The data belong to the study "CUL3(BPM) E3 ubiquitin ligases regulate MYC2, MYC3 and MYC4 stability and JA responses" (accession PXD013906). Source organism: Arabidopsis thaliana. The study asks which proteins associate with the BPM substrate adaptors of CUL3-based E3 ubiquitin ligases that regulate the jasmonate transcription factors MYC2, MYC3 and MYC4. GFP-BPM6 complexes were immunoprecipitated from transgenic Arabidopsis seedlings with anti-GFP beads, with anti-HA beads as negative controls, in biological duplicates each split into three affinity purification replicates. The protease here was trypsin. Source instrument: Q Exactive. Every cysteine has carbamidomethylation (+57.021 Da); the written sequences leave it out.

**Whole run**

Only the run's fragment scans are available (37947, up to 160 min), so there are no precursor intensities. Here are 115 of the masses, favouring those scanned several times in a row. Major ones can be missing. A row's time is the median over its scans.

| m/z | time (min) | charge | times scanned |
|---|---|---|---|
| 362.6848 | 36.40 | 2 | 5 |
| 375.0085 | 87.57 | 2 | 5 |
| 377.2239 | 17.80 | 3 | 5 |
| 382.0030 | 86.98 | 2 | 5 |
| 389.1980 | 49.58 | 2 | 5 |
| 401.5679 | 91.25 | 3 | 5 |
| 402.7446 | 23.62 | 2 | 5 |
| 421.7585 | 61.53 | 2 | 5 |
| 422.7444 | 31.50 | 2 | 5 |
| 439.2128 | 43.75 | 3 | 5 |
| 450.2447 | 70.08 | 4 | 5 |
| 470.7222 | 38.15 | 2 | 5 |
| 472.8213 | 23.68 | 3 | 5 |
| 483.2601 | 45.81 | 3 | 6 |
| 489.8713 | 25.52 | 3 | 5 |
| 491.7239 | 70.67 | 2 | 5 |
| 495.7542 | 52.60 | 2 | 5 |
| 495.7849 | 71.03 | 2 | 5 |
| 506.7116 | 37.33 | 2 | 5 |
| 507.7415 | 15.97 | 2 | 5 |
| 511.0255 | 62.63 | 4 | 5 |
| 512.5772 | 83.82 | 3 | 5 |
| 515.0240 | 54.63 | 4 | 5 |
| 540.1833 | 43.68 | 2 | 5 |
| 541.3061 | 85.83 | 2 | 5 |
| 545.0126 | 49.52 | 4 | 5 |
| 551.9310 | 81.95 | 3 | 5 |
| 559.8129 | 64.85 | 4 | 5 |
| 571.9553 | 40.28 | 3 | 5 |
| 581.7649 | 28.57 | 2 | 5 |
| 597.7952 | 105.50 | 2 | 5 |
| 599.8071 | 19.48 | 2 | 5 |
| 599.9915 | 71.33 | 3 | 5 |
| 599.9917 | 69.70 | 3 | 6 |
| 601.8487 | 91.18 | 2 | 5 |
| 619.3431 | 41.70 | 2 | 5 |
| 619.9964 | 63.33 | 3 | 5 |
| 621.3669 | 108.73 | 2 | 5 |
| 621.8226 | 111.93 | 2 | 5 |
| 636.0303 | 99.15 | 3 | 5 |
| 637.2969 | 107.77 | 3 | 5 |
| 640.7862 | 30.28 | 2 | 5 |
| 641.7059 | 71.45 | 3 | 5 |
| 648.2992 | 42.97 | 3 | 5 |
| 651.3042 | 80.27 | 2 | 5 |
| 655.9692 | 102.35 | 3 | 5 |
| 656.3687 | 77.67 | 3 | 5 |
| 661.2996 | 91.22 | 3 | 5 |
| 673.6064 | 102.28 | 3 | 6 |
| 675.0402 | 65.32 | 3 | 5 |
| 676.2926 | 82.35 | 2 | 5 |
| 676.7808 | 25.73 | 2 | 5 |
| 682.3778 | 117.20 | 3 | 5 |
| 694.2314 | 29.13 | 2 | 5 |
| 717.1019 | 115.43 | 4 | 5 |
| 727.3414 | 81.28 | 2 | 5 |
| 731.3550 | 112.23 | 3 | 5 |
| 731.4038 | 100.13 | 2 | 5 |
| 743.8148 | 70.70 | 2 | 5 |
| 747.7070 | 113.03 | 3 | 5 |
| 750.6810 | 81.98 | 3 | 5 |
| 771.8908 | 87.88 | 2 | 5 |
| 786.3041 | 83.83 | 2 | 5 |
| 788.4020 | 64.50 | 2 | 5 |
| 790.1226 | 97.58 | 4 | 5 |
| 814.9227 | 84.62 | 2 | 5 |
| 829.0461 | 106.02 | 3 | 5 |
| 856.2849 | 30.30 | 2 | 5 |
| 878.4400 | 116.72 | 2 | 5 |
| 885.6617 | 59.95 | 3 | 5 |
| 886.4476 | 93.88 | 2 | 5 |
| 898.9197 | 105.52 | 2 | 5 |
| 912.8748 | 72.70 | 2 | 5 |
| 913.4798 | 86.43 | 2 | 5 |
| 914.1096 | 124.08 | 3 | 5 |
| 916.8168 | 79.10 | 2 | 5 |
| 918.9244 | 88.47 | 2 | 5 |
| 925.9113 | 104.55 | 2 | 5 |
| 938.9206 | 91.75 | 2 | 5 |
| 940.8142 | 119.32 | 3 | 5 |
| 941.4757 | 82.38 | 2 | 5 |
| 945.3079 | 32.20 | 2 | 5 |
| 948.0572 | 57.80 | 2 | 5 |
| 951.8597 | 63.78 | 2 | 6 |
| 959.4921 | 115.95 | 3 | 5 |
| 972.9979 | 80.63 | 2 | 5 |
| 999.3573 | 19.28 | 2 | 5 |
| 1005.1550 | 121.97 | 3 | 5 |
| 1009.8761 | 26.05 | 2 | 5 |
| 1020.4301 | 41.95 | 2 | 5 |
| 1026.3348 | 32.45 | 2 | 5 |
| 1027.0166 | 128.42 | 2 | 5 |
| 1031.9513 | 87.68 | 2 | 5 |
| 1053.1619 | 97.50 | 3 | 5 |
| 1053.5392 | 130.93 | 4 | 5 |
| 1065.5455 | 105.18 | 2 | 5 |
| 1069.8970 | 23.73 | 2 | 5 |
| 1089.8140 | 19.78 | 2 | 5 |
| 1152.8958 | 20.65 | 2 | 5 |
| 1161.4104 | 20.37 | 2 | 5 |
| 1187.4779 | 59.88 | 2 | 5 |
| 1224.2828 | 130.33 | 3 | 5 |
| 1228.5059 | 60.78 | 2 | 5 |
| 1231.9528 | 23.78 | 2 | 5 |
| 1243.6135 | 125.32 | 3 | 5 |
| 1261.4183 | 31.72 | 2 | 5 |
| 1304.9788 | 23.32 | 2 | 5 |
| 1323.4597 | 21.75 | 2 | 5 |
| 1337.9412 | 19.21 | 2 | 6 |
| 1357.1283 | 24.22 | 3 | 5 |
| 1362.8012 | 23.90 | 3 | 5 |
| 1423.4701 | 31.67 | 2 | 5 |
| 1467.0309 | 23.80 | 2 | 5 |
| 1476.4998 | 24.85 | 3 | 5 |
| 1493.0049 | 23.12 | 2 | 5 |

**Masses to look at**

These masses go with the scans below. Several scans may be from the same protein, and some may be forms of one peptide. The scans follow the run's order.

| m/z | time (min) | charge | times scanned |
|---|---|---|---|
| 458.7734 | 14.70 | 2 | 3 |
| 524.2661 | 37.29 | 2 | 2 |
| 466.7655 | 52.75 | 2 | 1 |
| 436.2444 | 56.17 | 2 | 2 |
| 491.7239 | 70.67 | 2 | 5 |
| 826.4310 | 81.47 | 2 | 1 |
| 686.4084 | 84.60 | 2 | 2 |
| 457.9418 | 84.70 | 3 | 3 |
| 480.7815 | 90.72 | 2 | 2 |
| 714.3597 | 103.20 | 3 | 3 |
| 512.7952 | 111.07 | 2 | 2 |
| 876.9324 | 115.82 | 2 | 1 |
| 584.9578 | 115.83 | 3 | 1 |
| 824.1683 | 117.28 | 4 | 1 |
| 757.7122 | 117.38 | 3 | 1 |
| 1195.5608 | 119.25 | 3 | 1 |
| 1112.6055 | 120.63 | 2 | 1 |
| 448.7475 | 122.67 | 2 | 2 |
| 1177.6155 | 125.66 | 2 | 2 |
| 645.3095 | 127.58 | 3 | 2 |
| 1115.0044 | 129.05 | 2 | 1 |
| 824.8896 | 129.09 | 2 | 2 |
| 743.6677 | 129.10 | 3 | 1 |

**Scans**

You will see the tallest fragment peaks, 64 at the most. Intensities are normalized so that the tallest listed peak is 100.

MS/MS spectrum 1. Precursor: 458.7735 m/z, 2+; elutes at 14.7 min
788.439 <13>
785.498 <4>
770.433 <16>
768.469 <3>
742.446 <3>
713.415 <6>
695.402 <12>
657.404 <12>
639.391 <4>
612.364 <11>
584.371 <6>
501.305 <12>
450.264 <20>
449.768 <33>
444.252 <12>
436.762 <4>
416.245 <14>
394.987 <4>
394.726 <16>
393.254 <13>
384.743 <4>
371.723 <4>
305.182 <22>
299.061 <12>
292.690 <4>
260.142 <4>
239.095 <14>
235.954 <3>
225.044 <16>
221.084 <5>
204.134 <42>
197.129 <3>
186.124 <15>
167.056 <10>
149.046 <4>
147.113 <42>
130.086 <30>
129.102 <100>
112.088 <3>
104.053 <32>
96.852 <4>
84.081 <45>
Peak identities: 147.113 -> y1+ +K, 204.134 -> y2+ +G, 305.182 -> y3+ +T, 501.305 -> y5+ +PV, 657.404 -> y6+ +R, 785.498 -> y7+ +K, 393.254 -> y7++, 260.142 -> b2+ +MK, 416.245 -> b3+ +R, 612.364 -> b5+ +PV, 713.415 -> b6+ +T, 770.433 -> b7+ +G, 129.102 -> y1-H2O+, 130.086 -> y1-NH3+, 186.124 -> y2-H2O+, 639.391 -> y6-H2O+, 768.469 -> y7-NH3+, 384.743 -> y7-NH3++, 695.402 -> b6-H2O+, 584.371 -> a5+, 449.768 -> p-H2O++, 450.264 -> p-NH3++, 197.129 -> int PV, 84.081 -> immonium K-NH3, 104.053 -> immonium M, 112.088 -> immonium R-NH3
Ranked matches: {"MKRPVTGK": "99%"}
From: NAD(P)H-quinone oxidoreductase subunit H, chloroplastic (ndhH, P56753)

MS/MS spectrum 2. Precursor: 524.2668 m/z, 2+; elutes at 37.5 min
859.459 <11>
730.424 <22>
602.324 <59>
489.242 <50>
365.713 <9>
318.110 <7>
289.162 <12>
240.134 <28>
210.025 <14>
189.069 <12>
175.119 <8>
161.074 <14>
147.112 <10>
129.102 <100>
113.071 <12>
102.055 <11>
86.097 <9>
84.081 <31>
Peak identities: 175.119 -> y1+ +R, 289.162 -> y2+ +N, 489.242 -> y4+ +AE, 602.324 -> y5+ +I, 730.424 -> y6+ +K, 365.713 -> y6++, 859.459 -> y7+ +E, 189.069 -> b2+ +GM, 318.110 -> b3+ +E, 161.074 -> a2+, 84.081 -> immonium K-NH3, 86.097 -> immonium L/I, 102.055 -> immonium E
Ranked matches: {"GMEKIAENR": "99%"}
From: NAD(P)H-quinone oxidoreductase subunit H, chloroplastic (ndhH, P56753)

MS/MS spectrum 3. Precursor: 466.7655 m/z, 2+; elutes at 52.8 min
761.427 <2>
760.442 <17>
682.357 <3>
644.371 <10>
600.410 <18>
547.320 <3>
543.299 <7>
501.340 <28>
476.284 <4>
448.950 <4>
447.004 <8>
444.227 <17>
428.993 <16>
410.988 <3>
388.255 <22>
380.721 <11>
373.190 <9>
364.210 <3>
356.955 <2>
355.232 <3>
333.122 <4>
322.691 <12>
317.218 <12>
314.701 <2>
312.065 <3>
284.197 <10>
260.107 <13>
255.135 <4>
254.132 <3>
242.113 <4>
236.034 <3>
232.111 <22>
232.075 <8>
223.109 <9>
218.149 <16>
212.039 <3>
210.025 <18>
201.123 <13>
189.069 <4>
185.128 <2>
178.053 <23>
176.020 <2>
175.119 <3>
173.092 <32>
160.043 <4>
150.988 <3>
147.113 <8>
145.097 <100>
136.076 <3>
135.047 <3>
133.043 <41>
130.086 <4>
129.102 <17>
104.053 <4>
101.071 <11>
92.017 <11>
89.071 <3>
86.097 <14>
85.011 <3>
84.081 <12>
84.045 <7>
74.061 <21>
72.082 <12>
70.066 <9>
Peak identities: 147.113 -> y1+ +K, 218.149 -> y2+ +A, 317.218 -> y3+ +V, 388.255 -> y4+ +A, 501.340 -> y5+ +I, 600.410 -> y6+ +V, 760.442 -> y7+ +C, 380.721 -> y7++, 173.092 -> b2+ +TA, 333.122 -> b3+ +C, 129.102 -> y1-H2O+, 130.086 -> y1-NH3+, 201.123 -> y2-NH3+, 74.061 -> a1+, 145.097 -> a2+, 185.128 -> int IA, 232.075 -> int AC, 232.111 -> int CV-CO, 260.107 -> int CV, 284.197 -> int VIA, 355.232 -> int IAVA, 373.190 -> int CVI, 444.227 -> int ACVI, 72.082 -> immonium V, 84.081 -> immonium K-NH3, 86.097 -> immonium L/I, 133.043 -> immonium C(cam)
Ranked matches: {"TACVIAVAK": "99%"}
From: Dynamin-like protein ARC5 (ARC5, Q84N64)

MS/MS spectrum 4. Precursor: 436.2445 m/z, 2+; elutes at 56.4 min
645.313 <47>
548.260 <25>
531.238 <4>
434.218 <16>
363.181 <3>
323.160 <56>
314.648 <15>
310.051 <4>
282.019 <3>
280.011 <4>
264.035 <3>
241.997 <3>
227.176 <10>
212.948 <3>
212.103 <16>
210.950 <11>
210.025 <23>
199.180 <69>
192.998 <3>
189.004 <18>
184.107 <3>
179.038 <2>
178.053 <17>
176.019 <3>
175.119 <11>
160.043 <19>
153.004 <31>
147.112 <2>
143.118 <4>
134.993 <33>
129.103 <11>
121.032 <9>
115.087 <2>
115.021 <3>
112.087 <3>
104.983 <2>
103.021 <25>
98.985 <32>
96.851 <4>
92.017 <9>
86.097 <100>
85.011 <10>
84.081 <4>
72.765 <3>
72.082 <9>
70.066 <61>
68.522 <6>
Peak identities: 175.119 -> y1+ +R, 363.181 -> y3+ +GM, 434.218 -> y4+ +A, 548.260 -> y5+ +N, 645.313 -> y6+ +P, 323.160 -> y6++, 227.176 -> b2+ +LI, 531.238 -> y5-NH3+, 314.648 -> y6-NH3++, 199.180 -> a2+, 184.107 -> int PN-CO, 212.103 -> int PN, 70.066 -> immonium P, 86.097 -> immonium L/I, 112.087 -> immonium R-NH3
Ranked matches: {"LIPNAGMR": "98%"}
From: Dynamin-like protein ARC5 (ARC5, Q84N64)

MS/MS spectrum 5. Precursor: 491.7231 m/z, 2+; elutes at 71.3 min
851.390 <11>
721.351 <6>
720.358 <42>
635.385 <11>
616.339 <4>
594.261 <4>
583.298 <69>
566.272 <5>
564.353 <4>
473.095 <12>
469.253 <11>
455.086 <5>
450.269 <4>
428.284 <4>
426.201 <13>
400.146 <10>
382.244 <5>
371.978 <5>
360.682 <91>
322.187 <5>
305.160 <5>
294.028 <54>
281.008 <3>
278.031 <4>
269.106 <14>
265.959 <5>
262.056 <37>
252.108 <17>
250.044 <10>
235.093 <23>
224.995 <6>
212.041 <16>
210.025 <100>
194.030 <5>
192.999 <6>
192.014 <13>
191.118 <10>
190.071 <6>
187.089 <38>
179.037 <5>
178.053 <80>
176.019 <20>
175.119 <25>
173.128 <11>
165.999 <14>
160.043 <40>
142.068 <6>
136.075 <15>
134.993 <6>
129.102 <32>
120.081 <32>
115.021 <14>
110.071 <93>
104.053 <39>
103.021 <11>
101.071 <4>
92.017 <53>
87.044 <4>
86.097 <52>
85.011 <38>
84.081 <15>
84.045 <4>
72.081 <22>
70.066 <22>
Peak identities: 175.119 -> y1+ +R, 322.187 -> y2+ +F, 469.253 -> y3+ +F, 583.298 -> y4+ +N, 720.358 -> y5+ +H, 360.682 -> y5++, 851.390 -> y6+ +M, 426.201 -> y6++, 400.146 -> b3+ +MMH, 305.160 -> y2-NH3+, 566.272 -> y4-NH3+, 235.093 -> a2+, 104.053 -> immonium M, 110.071 -> immonium H, 120.081 -> immonium F
Ranked matches: {"MMHNFFR": "99%"}
From: NAD(P)H-quinone oxidoreductase subunit H, chloroplastic (ndhH, P56753)

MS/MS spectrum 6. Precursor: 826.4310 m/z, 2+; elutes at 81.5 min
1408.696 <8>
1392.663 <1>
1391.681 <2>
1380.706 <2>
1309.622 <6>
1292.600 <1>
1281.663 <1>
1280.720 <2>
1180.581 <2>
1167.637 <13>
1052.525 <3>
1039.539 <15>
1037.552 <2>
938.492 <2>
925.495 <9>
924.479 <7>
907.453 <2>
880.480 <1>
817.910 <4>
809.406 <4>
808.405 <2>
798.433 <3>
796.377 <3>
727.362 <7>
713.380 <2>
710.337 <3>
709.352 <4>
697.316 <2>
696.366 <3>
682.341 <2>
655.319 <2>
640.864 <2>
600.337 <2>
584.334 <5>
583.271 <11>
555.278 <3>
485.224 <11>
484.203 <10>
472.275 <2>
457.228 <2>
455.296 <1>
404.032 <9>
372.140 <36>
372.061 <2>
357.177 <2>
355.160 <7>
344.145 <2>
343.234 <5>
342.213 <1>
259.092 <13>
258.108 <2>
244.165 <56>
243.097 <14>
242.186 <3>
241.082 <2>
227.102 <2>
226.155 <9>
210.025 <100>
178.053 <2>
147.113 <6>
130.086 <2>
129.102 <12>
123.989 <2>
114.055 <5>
Peak identities: 147.113 -> y1+ +K, 244.165 -> y2+ +P, 343.234 -> y3+ +V, 472.275 -> y4+ +E, 600.337 -> y5+ +Q, 925.495 -> y8+ +VPE, 1039.539 -> y9+ +N, 1167.637 -> y10+ +K, 1280.720 -> y11+ +I, 640.864 -> y11++, 114.055 -> b1+ +(ac)-A, 243.097 -> b2+ +E, 372.140 -> b3+ +E, 485.224 -> b4+ +I, 727.362 -> b6+ +KN, 1052.525 -> b9+ +VPE, 1180.581 -> b10+ +Q, 1309.622 -> b11+ +E, 655.319 -> b11++, 1408.696 -> b12+ +V, 129.102 -> y1-H2O+, 130.086 -> y1-NH3+, 226.155 -> y2-H2O+, 709.352 -> b6-H2O+, 710.337 -> b6-NH3+, 809.406 -> b7-NH3+, 1292.600 -> b11-NH3+, 1391.681 -> b12-NH3+, 344.145 -> a3+, 457.228 -> a4+, 1380.706 -> a12+, 817.910 -> p-NH3++, 227.102 -> int PE, 241.082 -> int EE-H2O, 242.186 -> int IK, 258.108 -> int EQ, 259.092 -> int EE, 342.213 -> int KNV, 355.160 -> int PEQ, 357.177 -> int QEV, 455.296 -> int IKNV, 484.203 -> int PEQE, 583.271 -> int PEQEV
Ranked matches: {"(ac)-AEEIKNVPEQEVPK": "99%"}
From: Dehydrin ERD14 (ERD14, P42763)

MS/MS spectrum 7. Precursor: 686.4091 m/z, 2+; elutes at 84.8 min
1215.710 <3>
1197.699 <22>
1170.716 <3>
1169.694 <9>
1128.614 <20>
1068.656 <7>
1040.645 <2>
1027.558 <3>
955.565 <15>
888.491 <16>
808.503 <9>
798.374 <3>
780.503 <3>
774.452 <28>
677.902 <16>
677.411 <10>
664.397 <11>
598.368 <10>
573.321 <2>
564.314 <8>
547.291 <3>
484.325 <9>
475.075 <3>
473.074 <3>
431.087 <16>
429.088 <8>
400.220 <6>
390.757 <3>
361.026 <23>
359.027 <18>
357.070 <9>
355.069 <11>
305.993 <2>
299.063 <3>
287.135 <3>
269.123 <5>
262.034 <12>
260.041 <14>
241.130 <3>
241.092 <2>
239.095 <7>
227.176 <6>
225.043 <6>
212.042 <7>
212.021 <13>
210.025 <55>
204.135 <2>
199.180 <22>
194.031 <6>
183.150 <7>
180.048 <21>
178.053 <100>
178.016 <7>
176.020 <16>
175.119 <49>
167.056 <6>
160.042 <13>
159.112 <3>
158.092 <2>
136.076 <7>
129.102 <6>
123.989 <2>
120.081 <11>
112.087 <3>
Peak identities: 175.119 -> y1+ +R, 564.314 -> y4+ +FLE, 774.452 -> y6+ +PI, 888.491 -> y7+ +N, 573.321 -> y9++ +TR, 227.176 -> b2+ +LI, 484.325 -> b4+ +TR, 598.368 -> b5+ +N, 808.503 -> b7+ +PI, 955.565 -> b8+ +F, 1068.656 -> b9+ +L, 1197.699 -> b10+ +E, 158.092 -> y1-NH3+, 287.135 -> y2-NH3+, 400.220 -> y3-NH3+, 547.291 -> y4-NH3+, 1128.614 -> y9-NH3+, 199.180 -> a2+, 677.902 -> p-NH3++, 112.087 -> immonium R-NH3, 120.081 -> immonium F
Ranked matches: {"LITRNPIFLER": "99%"}
From: NAD(P)H-quinone oxidoreductase subunit H, chloroplastic (ndhH, P56753)

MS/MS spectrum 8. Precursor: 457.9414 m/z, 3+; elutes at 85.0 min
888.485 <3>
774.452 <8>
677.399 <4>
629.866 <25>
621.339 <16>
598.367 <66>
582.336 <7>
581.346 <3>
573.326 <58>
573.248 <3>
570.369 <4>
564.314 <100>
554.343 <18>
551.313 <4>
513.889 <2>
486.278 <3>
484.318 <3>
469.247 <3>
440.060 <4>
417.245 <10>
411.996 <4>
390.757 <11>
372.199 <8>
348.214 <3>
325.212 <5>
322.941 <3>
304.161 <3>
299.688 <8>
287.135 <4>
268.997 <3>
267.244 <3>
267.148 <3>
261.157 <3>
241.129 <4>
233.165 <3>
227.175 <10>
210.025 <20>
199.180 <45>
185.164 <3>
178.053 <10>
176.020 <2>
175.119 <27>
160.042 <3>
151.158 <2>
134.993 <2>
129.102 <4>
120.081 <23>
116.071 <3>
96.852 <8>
Same neutral mass as scan 7, in a different charge state and at about the same time. Shared peaks include that scan's b2+, b4+, b5+, y1+, y4+, y6+, y7+ and y9++.
Peak identities: 175.119 -> y1+ +R, 304.161 -> y2+ +E, 417.245 -> y3+ +L, 564.314 -> y4+ +F, 677.399 -> y5+ +I, 774.452 -> y6+ +P, 888.485 -> y7+ +N, 573.326 -> y9++ +TR, 629.866 -> y10++ +I, 227.175 -> b2+ +LI, 484.318 -> b4+ +TR, 598.367 -> b5+ +N, 299.688 -> b5++, 348.214 -> b6++ +P, 287.135 -> y2-NH3+, 581.346 -> b5-NH3+, 199.180 -> a2+, 570.369 -> a5+, 372.199 -> int TRN, 120.081 -> immonium F
Ranked matches: {"LITRNPIFLER": "99%"}
From: NAD(P)H-quinone oxidoreductase subunit H, chloroplastic (ndhH, P56753)

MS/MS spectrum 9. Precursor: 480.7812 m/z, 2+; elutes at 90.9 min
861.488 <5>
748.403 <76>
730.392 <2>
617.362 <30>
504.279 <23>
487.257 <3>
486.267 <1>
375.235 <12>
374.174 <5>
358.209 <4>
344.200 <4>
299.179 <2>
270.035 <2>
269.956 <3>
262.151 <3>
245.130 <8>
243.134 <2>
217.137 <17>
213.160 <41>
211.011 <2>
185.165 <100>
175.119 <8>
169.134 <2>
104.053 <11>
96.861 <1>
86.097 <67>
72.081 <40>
Peak identities: 175.119 -> y1+ +R, 262.151 -> y2+ +S, 375.235 -> y3+ +L, 504.279 -> y4+ +E, 617.362 -> y5+ +L, 748.403 -> y6+ +M, 861.488 -> y7+ +I, 213.160 -> b2+ +VI, 344.200 -> b3+ +M, 358.209 -> y3-NH3+, 486.267 -> y4-H2O+, 487.257 -> y4-NH3+, 730.392 -> y6-H2O+, 185.165 -> a2+, 217.137 -> int IM-CO, 243.134 -> int LE, 245.130 -> int IM, 374.174 -> int MLE, 72.081 -> immonium V, 86.097 -> immonium L/I, 104.053 -> immonium M
Ranked matches: {"VIMLELSR": "99%"}
From: NAD(P)H-quinone oxidoreductase subunit H, chloroplastic (ndhH, P56753)

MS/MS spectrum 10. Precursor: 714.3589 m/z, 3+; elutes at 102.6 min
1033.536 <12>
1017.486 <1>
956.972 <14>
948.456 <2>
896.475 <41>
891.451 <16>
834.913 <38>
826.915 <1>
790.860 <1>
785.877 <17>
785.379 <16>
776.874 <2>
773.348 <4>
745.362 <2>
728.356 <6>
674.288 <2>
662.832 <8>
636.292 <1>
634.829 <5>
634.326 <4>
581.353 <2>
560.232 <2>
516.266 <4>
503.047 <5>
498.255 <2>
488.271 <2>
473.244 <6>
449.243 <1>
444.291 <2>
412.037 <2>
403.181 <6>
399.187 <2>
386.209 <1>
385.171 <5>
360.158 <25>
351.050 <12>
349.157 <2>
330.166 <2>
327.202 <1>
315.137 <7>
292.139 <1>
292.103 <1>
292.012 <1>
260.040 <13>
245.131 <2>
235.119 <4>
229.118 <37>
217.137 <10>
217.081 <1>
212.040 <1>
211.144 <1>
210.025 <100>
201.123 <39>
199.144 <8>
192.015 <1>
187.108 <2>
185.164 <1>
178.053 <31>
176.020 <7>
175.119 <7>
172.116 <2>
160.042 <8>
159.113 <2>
Peak identities: 175.119 -> y1+ +R, 444.291 -> y4+ +GVL, 581.353 -> y5+ +H, 896.475 -> y8+ +PSM, 1033.536 -> y9+ +H, 634.326 -> y11++ +PH, 662.832 -> y12++ +G, 728.356 -> y13++ +M, 785.379 -> y14++ +N, 834.913 -> y15++ +V, 891.451 -> y16++ +I, 956.972 -> y17++ +M, 229.118 -> b2+ +DL, 360.158 -> b3+ +M, 473.244 -> b4+ +I, 776.874 -> y14-NH3++, 948.456 -> y17-NH3++, 201.123 -> a2+, 217.137 -> int LM-CO, 235.119 -> int PH, 245.131 -> int LM, 292.139 -> int GPH, 327.202 -> int IVN, 634.829 -> y11++ M+1, 785.877 -> y14++ M+1
Ranked matches: {"DLMIVNMGPHHPSMHGVLR": "99%"}
From: NAD(P)H-quinone oxidoreductase subunit H, chloroplastic (ndhH, P56753)

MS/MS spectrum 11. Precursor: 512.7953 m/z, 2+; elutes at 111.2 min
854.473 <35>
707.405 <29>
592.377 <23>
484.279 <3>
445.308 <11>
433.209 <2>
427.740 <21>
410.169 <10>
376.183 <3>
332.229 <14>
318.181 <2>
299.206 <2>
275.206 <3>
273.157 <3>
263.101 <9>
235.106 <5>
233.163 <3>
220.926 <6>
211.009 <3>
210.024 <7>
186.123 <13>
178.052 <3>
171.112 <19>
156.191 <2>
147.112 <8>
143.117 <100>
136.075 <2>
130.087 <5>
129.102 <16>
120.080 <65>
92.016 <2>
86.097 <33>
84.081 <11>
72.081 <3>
Peak identities: 147.112 -> y1+ +K, 275.206 -> y2+ +K, 332.229 -> y3+ +G, 445.308 -> y4+ +L, 592.377 -> y5+ +F, 707.405 -> y6+ +D, 854.473 -> y7+ +F, 427.740 -> y7++, 484.279 -> y8++ +L, 171.112 -> b2+ +GL, 318.181 -> b3+ +F, 433.209 -> b4+ +D, 129.102 -> y1-H2O+, 130.087 -> y1-NH3+, 143.117 -> a2+, 186.123 -> int GK, 235.106 -> int FD-CO, 263.101 -> int FD, 299.206 -> int LGK, 376.183 -> int LFD, 410.169 -> int FDF, 84.081 -> immonium K-NH3, 86.097 -> immonium L/I, 120.080 -> immonium F
Ranked matches: {"GLFDFLGKK": "99%"}
From: Dehydrin ERD14 (ERD14, P42763) (or a close relative)

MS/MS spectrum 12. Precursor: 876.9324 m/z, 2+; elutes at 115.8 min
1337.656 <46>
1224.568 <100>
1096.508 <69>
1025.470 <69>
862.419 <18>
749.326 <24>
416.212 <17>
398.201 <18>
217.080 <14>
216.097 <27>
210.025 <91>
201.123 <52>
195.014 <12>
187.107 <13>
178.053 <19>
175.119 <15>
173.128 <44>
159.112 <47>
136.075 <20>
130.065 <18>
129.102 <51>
Peak identities: 175.119 -> y1+ +R, 749.326 -> y6+, 862.419 -> y7+ +I, 1025.470 -> y8+ +Y, 1096.508 -> y9+ +A, 1224.568 -> y10+ +Q, 1337.656 -> y11+ +I, 201.123 -> b2+ +SL, 416.212 -> b4+ +SQ, 398.201 -> b4-H2O+, 173.128 -> a2+, 216.097 -> int SQ, 136.075 -> immonium Y
Ranked matches: {"SLSQIQAYIEAENMR": "99%"}
From: Dynamin-like protein ARC5 (ARC5, Q84N64)

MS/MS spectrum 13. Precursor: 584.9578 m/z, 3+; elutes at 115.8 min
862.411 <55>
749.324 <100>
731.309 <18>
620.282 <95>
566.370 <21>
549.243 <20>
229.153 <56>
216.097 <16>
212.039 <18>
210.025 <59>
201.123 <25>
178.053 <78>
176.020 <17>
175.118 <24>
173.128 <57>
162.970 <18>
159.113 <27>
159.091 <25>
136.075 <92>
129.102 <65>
The same neutral mass as scan 12, at another charge and at about the same time. Shared peaks include that scan's b2+, y1+, y6+ and y7+.
Peak identities: 175.118 -> y1+ +R, 549.243 -> y4+ +ENM, 620.282 -> y5+ +A, 749.324 -> y6+ +E, 862.411 -> y7+ +I, 201.123 -> b2+ +SL, 731.309 -> y6-H2O+, 173.128 -> a2+, 216.097 -> int SQ, 136.075 -> immonium Y
Ranked matches: {"SLSQIQAYIEAENMR": "90%"}
From: Dynamin-like protein ARC5 (ARC5, Q84N64)

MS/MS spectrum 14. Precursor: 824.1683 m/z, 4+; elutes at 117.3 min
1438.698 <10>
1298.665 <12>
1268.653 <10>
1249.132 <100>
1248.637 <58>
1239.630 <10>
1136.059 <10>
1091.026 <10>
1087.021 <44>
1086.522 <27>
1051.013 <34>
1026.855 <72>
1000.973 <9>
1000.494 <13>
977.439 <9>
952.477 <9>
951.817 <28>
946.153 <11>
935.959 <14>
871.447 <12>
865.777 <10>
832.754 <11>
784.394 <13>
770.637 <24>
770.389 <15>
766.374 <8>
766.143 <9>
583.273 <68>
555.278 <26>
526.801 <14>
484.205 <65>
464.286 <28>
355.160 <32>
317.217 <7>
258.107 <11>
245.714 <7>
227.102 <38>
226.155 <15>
Peak identities: 317.217 -> y3+ +LGK, 464.286 -> y4+ +F, 526.801 -> y9++, 1268.653 -> y11+ +TD, 784.394 -> y14++ +AEV, 871.447 -> y16++ +SS, 935.959 -> y17++ +E, 1000.494 -> y18++ +E, 1051.013 -> y19++ +T, 1086.522 -> y20++ +A, 1136.059 -> y21++ +V, 1248.637 -> y23++ +PK, 832.754 -> y23+++, 865.777 -> y24+++ +V, 1026.855 -> y28+++, 770.389 -> y28++++, 1239.630 -> y23-H2O++, 355.160 -> int PEQ, 484.205 -> int PEQE, 583.273 -> int PEQEV, 770.637 -> y28++++ M+1, 1087.021 -> y20++ M+1, 1249.132 -> y23++ M+1
Ranked matches: {"NVPEQEVPKVATEESSAEVTDRGLFDFLGK at M+2": "90%"}
From: Dehydrin ERD14 (ERD14, P42763)

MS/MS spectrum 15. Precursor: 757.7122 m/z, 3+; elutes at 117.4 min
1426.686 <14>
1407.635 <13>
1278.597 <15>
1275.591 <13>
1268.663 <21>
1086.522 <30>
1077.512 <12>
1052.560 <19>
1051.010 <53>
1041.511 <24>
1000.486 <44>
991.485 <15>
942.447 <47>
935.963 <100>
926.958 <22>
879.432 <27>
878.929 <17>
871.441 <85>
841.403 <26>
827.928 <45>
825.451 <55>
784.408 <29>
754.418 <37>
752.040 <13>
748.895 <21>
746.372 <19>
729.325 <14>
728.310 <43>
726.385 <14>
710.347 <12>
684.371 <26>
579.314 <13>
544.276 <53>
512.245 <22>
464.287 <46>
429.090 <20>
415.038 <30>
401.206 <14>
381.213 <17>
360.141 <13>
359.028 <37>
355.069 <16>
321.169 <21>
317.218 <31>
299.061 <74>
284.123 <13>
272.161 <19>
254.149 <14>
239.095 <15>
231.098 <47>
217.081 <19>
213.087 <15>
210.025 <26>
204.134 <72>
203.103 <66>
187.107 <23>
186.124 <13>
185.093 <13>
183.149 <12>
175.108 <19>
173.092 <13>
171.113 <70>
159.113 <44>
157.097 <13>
Peak identities: 204.134 -> y2+ +GK, 317.218 -> y3+ +L, 159.113 -> y3++, 464.287 -> y4+ +F, 579.314 -> y5+ +D, 726.385 -> y6+ +F, 1268.663 -> y11+, 684.371 -> y12++ +V, 748.895 -> y13++ +E, 784.408 -> y14++ +A, 827.928 -> y15++ +S, 871.441 -> y16++ +S, 935.963 -> y17++ +E, 1000.486 -> y18++ +E, 1051.010 -> y19++ +T, 1086.522 -> y20++ +A, 171.113 -> b2+ +VA, 272.161 -> b3+ +T, 401.206 -> b4+ +E, 186.124 -> y2-H2O+, 187.107 -> y2-NH3+, 926.958 -> y17-H2O++, 991.485 -> y18-H2O++, 1077.512 -> y20-H2O++, 254.149 -> b3-H2O+, 752.040 -> p-NH3+++, 173.092 -> int AT, 203.103 -> int TE-CO, 213.087 -> int TE-H2O, 217.081 -> int ES, 231.098 -> int TE, 360.141 -> int TEE
Ranked matches: {"VATEESSAEVTDRGLFDFLGK": "99%"}
From: Dehydrin ERD14 (ERD14, P42763)

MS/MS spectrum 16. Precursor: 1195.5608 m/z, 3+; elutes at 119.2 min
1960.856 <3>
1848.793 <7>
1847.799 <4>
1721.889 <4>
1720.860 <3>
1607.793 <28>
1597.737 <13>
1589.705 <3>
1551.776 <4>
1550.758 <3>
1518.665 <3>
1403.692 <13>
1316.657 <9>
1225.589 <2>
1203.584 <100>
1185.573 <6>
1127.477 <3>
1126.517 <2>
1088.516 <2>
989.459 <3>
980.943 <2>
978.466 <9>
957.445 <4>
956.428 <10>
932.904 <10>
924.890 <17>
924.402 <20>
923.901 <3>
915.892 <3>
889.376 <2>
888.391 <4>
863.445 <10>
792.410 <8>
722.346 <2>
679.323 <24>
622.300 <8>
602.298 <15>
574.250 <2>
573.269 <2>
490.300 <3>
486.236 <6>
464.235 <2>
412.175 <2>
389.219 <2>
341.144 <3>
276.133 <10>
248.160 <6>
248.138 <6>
Peak identities: 248.160 -> y2+ +TK, 464.235 -> y4+ +TD, 622.300 -> y6+ +GT, 679.323 -> y7+ +G, 792.410 -> y8+ +L, 863.445 -> y9+ +A, 978.466 -> y10+ +D, 1203.584 -> y12+ +PQ, 602.298 -> y12++, 1316.657 -> y13+ +L, 1403.692 -> y14+ +S, 1550.758 -> y15+ +F, 1607.793 -> y16+ +G, 1720.860 -> y17+ +I, 276.133 -> b2+ +QF, 389.219 -> b3+ +L, 932.904 -> b18++, 989.459 -> b19++ +I, 1088.516 -> y11-H2O+, 1185.573 -> y12-H2O+, 1589.705 -> y32-H2O++, 486.236 -> b4-H2O+, 573.269 -> b5-H2O+, 574.250 -> b5-NH3+, 1518.665 -> b14-NH3+, 888.391 -> b17-H2O++, 1847.799 -> b18-NH3+, 923.901 -> b18-H2O++, 924.402 -> b18-NH3++, 1960.856 -> b19-NH3+, 980.943 -> b19-NH3++, 1126.517 -> b22-NH3++, 248.138 -> a2+, 341.144 -> int PQD, 1848.793 -> b18-NH3+ M+1
Ranked matches: {"QFLDSFGGTEHNTTSGNAIGFSLPQDALGGTTDTK": "90%"}
From: Dynamin-like protein ARC5 (ARC5, Q84N64)

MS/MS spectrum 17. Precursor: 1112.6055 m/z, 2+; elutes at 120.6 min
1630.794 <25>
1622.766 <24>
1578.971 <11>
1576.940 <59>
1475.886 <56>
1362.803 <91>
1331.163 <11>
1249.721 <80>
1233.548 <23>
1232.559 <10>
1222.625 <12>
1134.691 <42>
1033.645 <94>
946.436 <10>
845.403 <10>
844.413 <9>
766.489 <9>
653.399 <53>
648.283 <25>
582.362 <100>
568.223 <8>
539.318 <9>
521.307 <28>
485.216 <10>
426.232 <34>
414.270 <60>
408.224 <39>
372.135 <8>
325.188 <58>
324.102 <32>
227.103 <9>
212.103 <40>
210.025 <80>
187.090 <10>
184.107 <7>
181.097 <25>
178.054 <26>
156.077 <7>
Peak identities: 414.270 -> y4+, 582.362 -> y6+ +PA, 653.399 -> y7+ +A, 766.489 -> y8+ +I, 1033.645 -> y11+ +PGL, 1134.691 -> y12+ +T, 1249.721 -> y13+ +D, 1362.803 -> y14+ +I, 1475.886 -> y15+ +I, 1576.940 -> y16+ +T, 324.102 -> b2+ +YC, 648.283 -> b5+ +PNL, 844.413 -> b7-H2O+, 184.107 -> int PN-CO, 212.103 -> int PN, 325.188 -> int PNL, 372.135 -> int CPN, 426.232 -> int PNLT, 485.216 -> int CPNL, 539.318 -> int PNLTI
Ranked matches: {"YCPNLTIIDTPGLIAPAPGLK": "99%"}
From: Dynamin-like protein ARC5 (ARC5, Q84N64)

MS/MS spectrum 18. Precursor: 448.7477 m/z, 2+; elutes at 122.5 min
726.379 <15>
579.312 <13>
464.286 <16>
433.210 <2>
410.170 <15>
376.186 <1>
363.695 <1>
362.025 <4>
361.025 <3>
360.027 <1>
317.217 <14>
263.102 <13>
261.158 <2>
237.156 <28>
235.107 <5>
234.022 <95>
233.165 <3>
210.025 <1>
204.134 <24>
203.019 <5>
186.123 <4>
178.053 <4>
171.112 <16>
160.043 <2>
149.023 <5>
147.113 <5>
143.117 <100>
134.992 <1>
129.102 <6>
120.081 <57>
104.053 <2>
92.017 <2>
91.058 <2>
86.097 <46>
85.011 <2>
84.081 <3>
Against scan 11, the neutral mass is about 128.10 Da lighter. Recurring here: that scan's b2+, b4+ and y1+. Moved by the same mass: that scan's y3+ to 204.134 (y2+ here), y4+ to 317.217 (y3+ here), y5+ to 464.286 (y4+ here), y6+ to 579.312 (y5+ here), y7+ to 726.379 (y6+ here).
Peak identities: 147.113 -> y1+ +K, 204.134 -> y2+ +G, 317.217 -> y3+ +L, 464.286 -> y4+ +F, 579.312 -> y5+ +D, 726.379 -> y6+ +F, 363.695 -> y6++, 171.112 -> b2+ +GL, 433.210 -> b4+ +FD, 129.102 -> y1-H2O+, 186.123 -> y2-H2O+, 143.117 -> a2+, 233.165 -> int LF-CO, 235.107 -> int FD-CO, 261.158 -> int LF, 263.102 -> int FD, 376.186 -> int LFD, 410.170 -> int FDF, 84.081 -> immonium K-NH3, 86.097 -> immonium L/I, 120.081 -> immonium F
Ranked matches: {"GLFDFLGK": "99%"}
From: Dehydrin ERD14 (ERD14, P42763) (or a close relative)

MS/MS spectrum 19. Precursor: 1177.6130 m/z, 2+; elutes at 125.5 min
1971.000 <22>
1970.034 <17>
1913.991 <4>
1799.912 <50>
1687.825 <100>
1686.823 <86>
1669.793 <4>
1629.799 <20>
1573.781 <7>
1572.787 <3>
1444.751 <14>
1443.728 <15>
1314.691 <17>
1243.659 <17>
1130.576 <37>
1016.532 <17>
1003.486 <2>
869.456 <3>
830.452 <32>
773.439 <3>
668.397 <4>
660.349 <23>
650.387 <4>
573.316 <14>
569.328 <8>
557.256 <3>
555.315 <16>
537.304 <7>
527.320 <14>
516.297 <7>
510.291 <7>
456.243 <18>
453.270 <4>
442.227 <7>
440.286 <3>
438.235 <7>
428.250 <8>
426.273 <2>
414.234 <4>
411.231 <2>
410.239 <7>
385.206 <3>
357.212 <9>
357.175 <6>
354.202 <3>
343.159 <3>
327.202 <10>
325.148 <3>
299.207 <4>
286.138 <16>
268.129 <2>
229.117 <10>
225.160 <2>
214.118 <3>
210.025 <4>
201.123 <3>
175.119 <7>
Peak identities: 175.119 -> y1+ +R, 516.297 -> y4+ +PML, 573.316 -> y5+ +G, 660.349 -> y6+ +S, 773.439 -> y7+ +L, 830.452 -> y8+ +G, 1016.532 -> y9+ +W, 1130.576 -> y10+ +N, 1243.659 -> y11+ +I, 1314.691 -> y12+ +A, 1443.728 -> y13+ +E, 1572.787 -> y14+ +E, 1629.799 -> y15+ +G, 1686.823 -> y16+ +G, 1799.912 -> y17+ +I, 1970.034 -> y19+ +GI, 229.117 -> b2+ +VE, 286.138 -> b3+ +G, 385.206 -> b4+ +V, 442.227 -> b5+ +G, 555.315 -> b6+ +I, 668.397 -> b7+ +I, 1669.793 -> y16-NH3+, 268.129 -> b3-H2O+, 537.304 -> b6-H2O+, 650.387 -> b7-H2O+, 201.123 -> a2+, 357.212 -> a4+, 414.234 -> a5+, 527.320 -> a6+, 214.118 -> int GVG, 327.202 -> int GVGI, 343.159 -> int EGVG, 357.175 -> int IGGE, 1687.825 -> y16+ M+1
Ranked matches: {"VEGVGIIGGEEAINWGLSGPMLR": "99%"}
From: NAD(P)H-quinone oxidoreductase subunit H, chloroplastic (ndhH, P56753)

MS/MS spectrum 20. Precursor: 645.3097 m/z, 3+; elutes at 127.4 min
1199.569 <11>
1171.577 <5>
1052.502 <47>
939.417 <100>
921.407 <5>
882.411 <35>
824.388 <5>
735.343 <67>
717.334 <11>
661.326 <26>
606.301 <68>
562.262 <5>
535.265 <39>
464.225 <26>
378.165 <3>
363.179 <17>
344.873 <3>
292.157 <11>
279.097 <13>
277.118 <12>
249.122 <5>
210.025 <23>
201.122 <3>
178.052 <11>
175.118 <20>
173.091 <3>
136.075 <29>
Peak identities: 175.118 -> y1+ +R, 363.179 -> y3+ +GM, 464.225 -> y4+ +T, 535.265 -> y5+ +A, 606.301 -> y6+ +A, 735.343 -> y7+ +E, 882.411 -> y8+ +F, 562.262 -> b4+, 661.326 -> b5+ +V, 824.388 -> b6+ +Y, 939.417 -> b7+ +D, 1052.502 -> b8+ +L, 1199.569 -> b9+ +F, 717.334 -> y7-H2O+, 921.407 -> b7-H2O+, 1171.577 -> a9+, 173.091 -> int AT, 249.122 -> int EF-CO, 277.118 -> int EF, 279.097 -> int YD, 378.165 -> int VYD, 136.075 -> immonium Y
Ranked matches: {"EREFVYDLFEAATGMR": "99%"}
From: NAD(P)H-quinone oxidoreductase subunit H, chloroplastic (ndhH, P56753)

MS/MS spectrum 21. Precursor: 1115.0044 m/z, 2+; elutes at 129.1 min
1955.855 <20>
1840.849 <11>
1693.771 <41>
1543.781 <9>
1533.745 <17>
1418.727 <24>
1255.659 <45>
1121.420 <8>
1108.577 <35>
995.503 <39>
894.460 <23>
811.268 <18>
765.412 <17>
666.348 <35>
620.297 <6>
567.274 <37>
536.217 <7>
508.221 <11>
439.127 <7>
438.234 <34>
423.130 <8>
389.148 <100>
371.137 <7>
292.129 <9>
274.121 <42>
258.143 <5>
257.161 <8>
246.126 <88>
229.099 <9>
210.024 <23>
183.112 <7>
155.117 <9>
Peak identities: 438.234 -> y3+ +YQK, 567.274 -> y4+ +E, 666.348 -> y5+ +V, 765.412 -> y6+ +V, 894.460 -> y7+ +E, 995.503 -> y8+ +T, 1108.577 -> y9+ +L, 1255.659 -> y10+ +F, 1418.727 -> y11+ +Y, 1533.745 -> y12+ +D, 1693.771 -> y13+ +C, 1840.849 -> y14+ +F, 1955.855 -> y15+ +D, 274.121 -> b2+ +CL, 389.148 -> b3+ +D, 536.217 -> b4+ +F, 811.268 -> b6+ +CD, 1121.420 -> b8+ +YF, 257.161 -> y2-H2O+, 258.143 -> y2-NH3+, 371.137 -> b3-H2O+, 246.126 -> a2+, 508.221 -> a4+, 292.129 -> int YQ, 423.130 -> int DFC, 439.127 -> int CDY
Ranked matches: {"CLDFCDYFLTEVVEYQK": "90%"}
From: NAD(P)H-quinone oxidoreductase subunit H, chloroplastic (ndhH, P56753)

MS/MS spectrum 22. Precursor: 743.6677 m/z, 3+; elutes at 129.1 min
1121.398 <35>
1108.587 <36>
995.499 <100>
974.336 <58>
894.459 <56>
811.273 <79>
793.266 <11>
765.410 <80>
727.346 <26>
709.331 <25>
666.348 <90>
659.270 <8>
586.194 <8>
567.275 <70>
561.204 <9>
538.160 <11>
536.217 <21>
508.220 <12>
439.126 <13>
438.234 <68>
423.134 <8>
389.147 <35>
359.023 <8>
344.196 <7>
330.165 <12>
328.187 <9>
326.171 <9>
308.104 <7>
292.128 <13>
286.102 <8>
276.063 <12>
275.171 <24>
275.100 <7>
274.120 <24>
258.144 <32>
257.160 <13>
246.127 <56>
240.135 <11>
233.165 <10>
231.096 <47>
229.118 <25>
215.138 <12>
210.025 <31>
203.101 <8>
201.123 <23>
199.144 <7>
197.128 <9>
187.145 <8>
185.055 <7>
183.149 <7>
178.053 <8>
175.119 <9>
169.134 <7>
Same neutral mass as scan 21, at another charge and at about the same time. Recurring here: scan 21's b8+, y3+, y4+, y5+, y6+, y7+, y8+ and y9+.
Peak identities: 275.171 -> y2+ +QK, 438.234 -> y3+ +Y, 567.275 -> y4+ +E, 666.348 -> y5+ +V, 765.410 -> y6+ +V, 894.459 -> y7+ +E, 995.499 -> y8+ +T, 1108.587 -> y9+ +L, 274.120 -> b2+ +CL, 389.147 -> b3+ +D, 536.217 -> b4+ +F, 811.273 -> b6+ +CD, 974.336 -> b7+ +Y, 1121.398 -> b8+ +F, 257.160 -> y2-H2O+, 258.144 -> y2-NH3+, 793.266 -> b6-H2O+, 246.127 -> a2+, 508.220 -> a4+, 187.145 -> int LT-CO, 197.128 -> int LT-H2O, 199.144 -> int VV, 201.123 -> int LD-CO, 203.101 -> int TE-CO, 215.138 -> int LT, 229.118 -> int LD, 231.096 -> int TE, 276.063 -> int CD, 292.128 -> int YQ, 308.104 -> int FC, 328.187 -> int EVV, 330.165 -> int TEV, 423.134 -> int DFC, 439.126 -> int CDY, 538.160 -> int DFCD, 586.194 -> int FCDY
Ranked matches: {"CLDFCDYFLTEVVEYQK": "99%"}
From: NAD(P)H-quinone oxidoreductase subunit H, chloroplastic (ndhH, P56753)

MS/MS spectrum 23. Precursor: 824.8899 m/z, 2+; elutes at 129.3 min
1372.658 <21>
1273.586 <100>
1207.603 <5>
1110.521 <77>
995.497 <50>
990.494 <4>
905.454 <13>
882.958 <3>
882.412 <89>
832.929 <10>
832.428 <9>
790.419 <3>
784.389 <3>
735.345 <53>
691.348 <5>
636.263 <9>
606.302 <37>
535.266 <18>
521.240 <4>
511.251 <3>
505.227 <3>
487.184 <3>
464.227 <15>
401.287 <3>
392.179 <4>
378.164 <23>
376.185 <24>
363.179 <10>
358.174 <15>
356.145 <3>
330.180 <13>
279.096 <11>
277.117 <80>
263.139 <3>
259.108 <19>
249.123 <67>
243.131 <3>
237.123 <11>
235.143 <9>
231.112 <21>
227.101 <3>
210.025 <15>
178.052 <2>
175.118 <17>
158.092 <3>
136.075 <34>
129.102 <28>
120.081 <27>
Compared with scan 20, the neutral mass is about 285.14 Da lighter. The peaks in common include scan 20's y1+, y3+, y4+, y5+, y6+, y7+ and y8+. Shifted by that mass: scan 20's b4+ to 277.117 (b2+ here), b5+ to 376.185 (b3+ here).
Peak identities: 175.118 -> y1+ +R, 363.179 -> y3+ +GM, 464.227 -> y4+ +T, 535.266 -> y5+ +A, 606.302 -> y6+ +A, 735.345 -> y7+ +E, 882.412 -> y8+ +F, 995.497 -> y9+ +L, 1110.521 -> y10+ +D, 1273.586 -> y11+ +Y, 1372.658 -> y12+ +V, 277.117 -> b2+ +EF, 376.185 -> b3+ +V, 158.092 -> y1-NH3+, 259.108 -> b2-H2O+, 358.174 -> b3-H2O+, 521.240 -> b4-H2O+, 636.263 -> b5-H2O+, 249.123 -> a2+, 235.143 -> int VY-CO, 263.139 -> int VY, 279.096 -> int YD, 378.164 -> int VYD, 392.179 -> int YDL, 505.227 -> int DLFE, 120.081 -> immonium F, 136.075 -> immonium Y
Ranked matches: {"EFVYDLFEAATGMR": "99%"}
From: NAD(P)H-quinone oxidoreductase subunit H, chloroplastic (ndhH, P56753)

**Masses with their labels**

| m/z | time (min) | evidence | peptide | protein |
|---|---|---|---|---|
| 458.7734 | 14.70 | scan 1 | MKRPVTGK | ndhH |
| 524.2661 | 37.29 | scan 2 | GMEKIAENR | ndhH |
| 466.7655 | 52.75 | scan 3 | TACVIAVAK | ARC5 |
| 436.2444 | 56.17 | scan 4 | LIPNAGMR | ARC5 |
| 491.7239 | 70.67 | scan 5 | MMHNFFR | ndhH |
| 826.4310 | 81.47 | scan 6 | (ac)-AEEIKNVPEQEVPK | ERD14 |
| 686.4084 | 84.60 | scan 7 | LITRNPIFLER | ndhH |
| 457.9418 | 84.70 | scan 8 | LITRNPIFLER | ndhH |
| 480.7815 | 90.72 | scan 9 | VIMLELSR | ndhH |
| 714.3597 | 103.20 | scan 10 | DLMIVNMGPHHPSMHGVLR | ndhH |
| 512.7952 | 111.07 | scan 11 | GLFDFLGKK | ERD14 (or a close relative) |
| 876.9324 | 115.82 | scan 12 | SLSQIQAYIEAENMR | ARC5 |
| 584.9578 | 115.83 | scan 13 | SLSQIQAYIEAENMR | ARC5 |
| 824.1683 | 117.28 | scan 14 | NVPEQEVPKVATEESSAEVTDRGLFDFLGK at M+2 | ERD14 |
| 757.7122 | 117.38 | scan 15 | VATEESSAEVTDRGLFDFLGK | ERD14 |
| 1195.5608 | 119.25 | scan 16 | QFLDSFGGTEHNTTSGNAIGFSLPQDALGGTTDTK | ARC5 |
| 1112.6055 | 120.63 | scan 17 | YCPNLTIIDTPGLIAPAPGLK | ARC5 |
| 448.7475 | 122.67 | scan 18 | GLFDFLGK | ERD14 (or a close relative) |
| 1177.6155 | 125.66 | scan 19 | VEGVGIIGGEEAINWGLSGPMLR | ndhH |
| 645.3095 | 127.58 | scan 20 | EREFVYDLFEAATGMR | ndhH |
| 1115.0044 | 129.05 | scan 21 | CLDFCDYFLTEVVEYQK | ndhH |
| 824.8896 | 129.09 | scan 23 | EFVYDLFEAATGMR | ndhH |
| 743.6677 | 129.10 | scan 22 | CLDFCDYFLTEVVEYQK | ndhH |

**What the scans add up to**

- Scans 1, 2, 5, 7, 8, 9, 10, 19, 20, 21, 22 and 23: 10 peptides of NAD(P)H-quinone oxidoreductase subunit H, chloroplastic (ndhH, P56753). These scans cover residues 1-27, 50-58, 103-110, 137-159 and 175-225 of its 393 residues.
- Scans 3, 4, 12, 13, 16 and 17: 5 peptides of Dynamin-like protein ARC5 (ARC5, Q84N64). These scans cover residues 116-130, 152-172, 431-438, 487-495 and 587-621 of its 777 residues.
- Scans 6, 11, 14, 15 and 18: 5 peptides of Dehydrin ERD14 (ERD14, P42763). These scans cover residues 2-37 of its 185 residues. 2 of the peptides could also come from a close relative.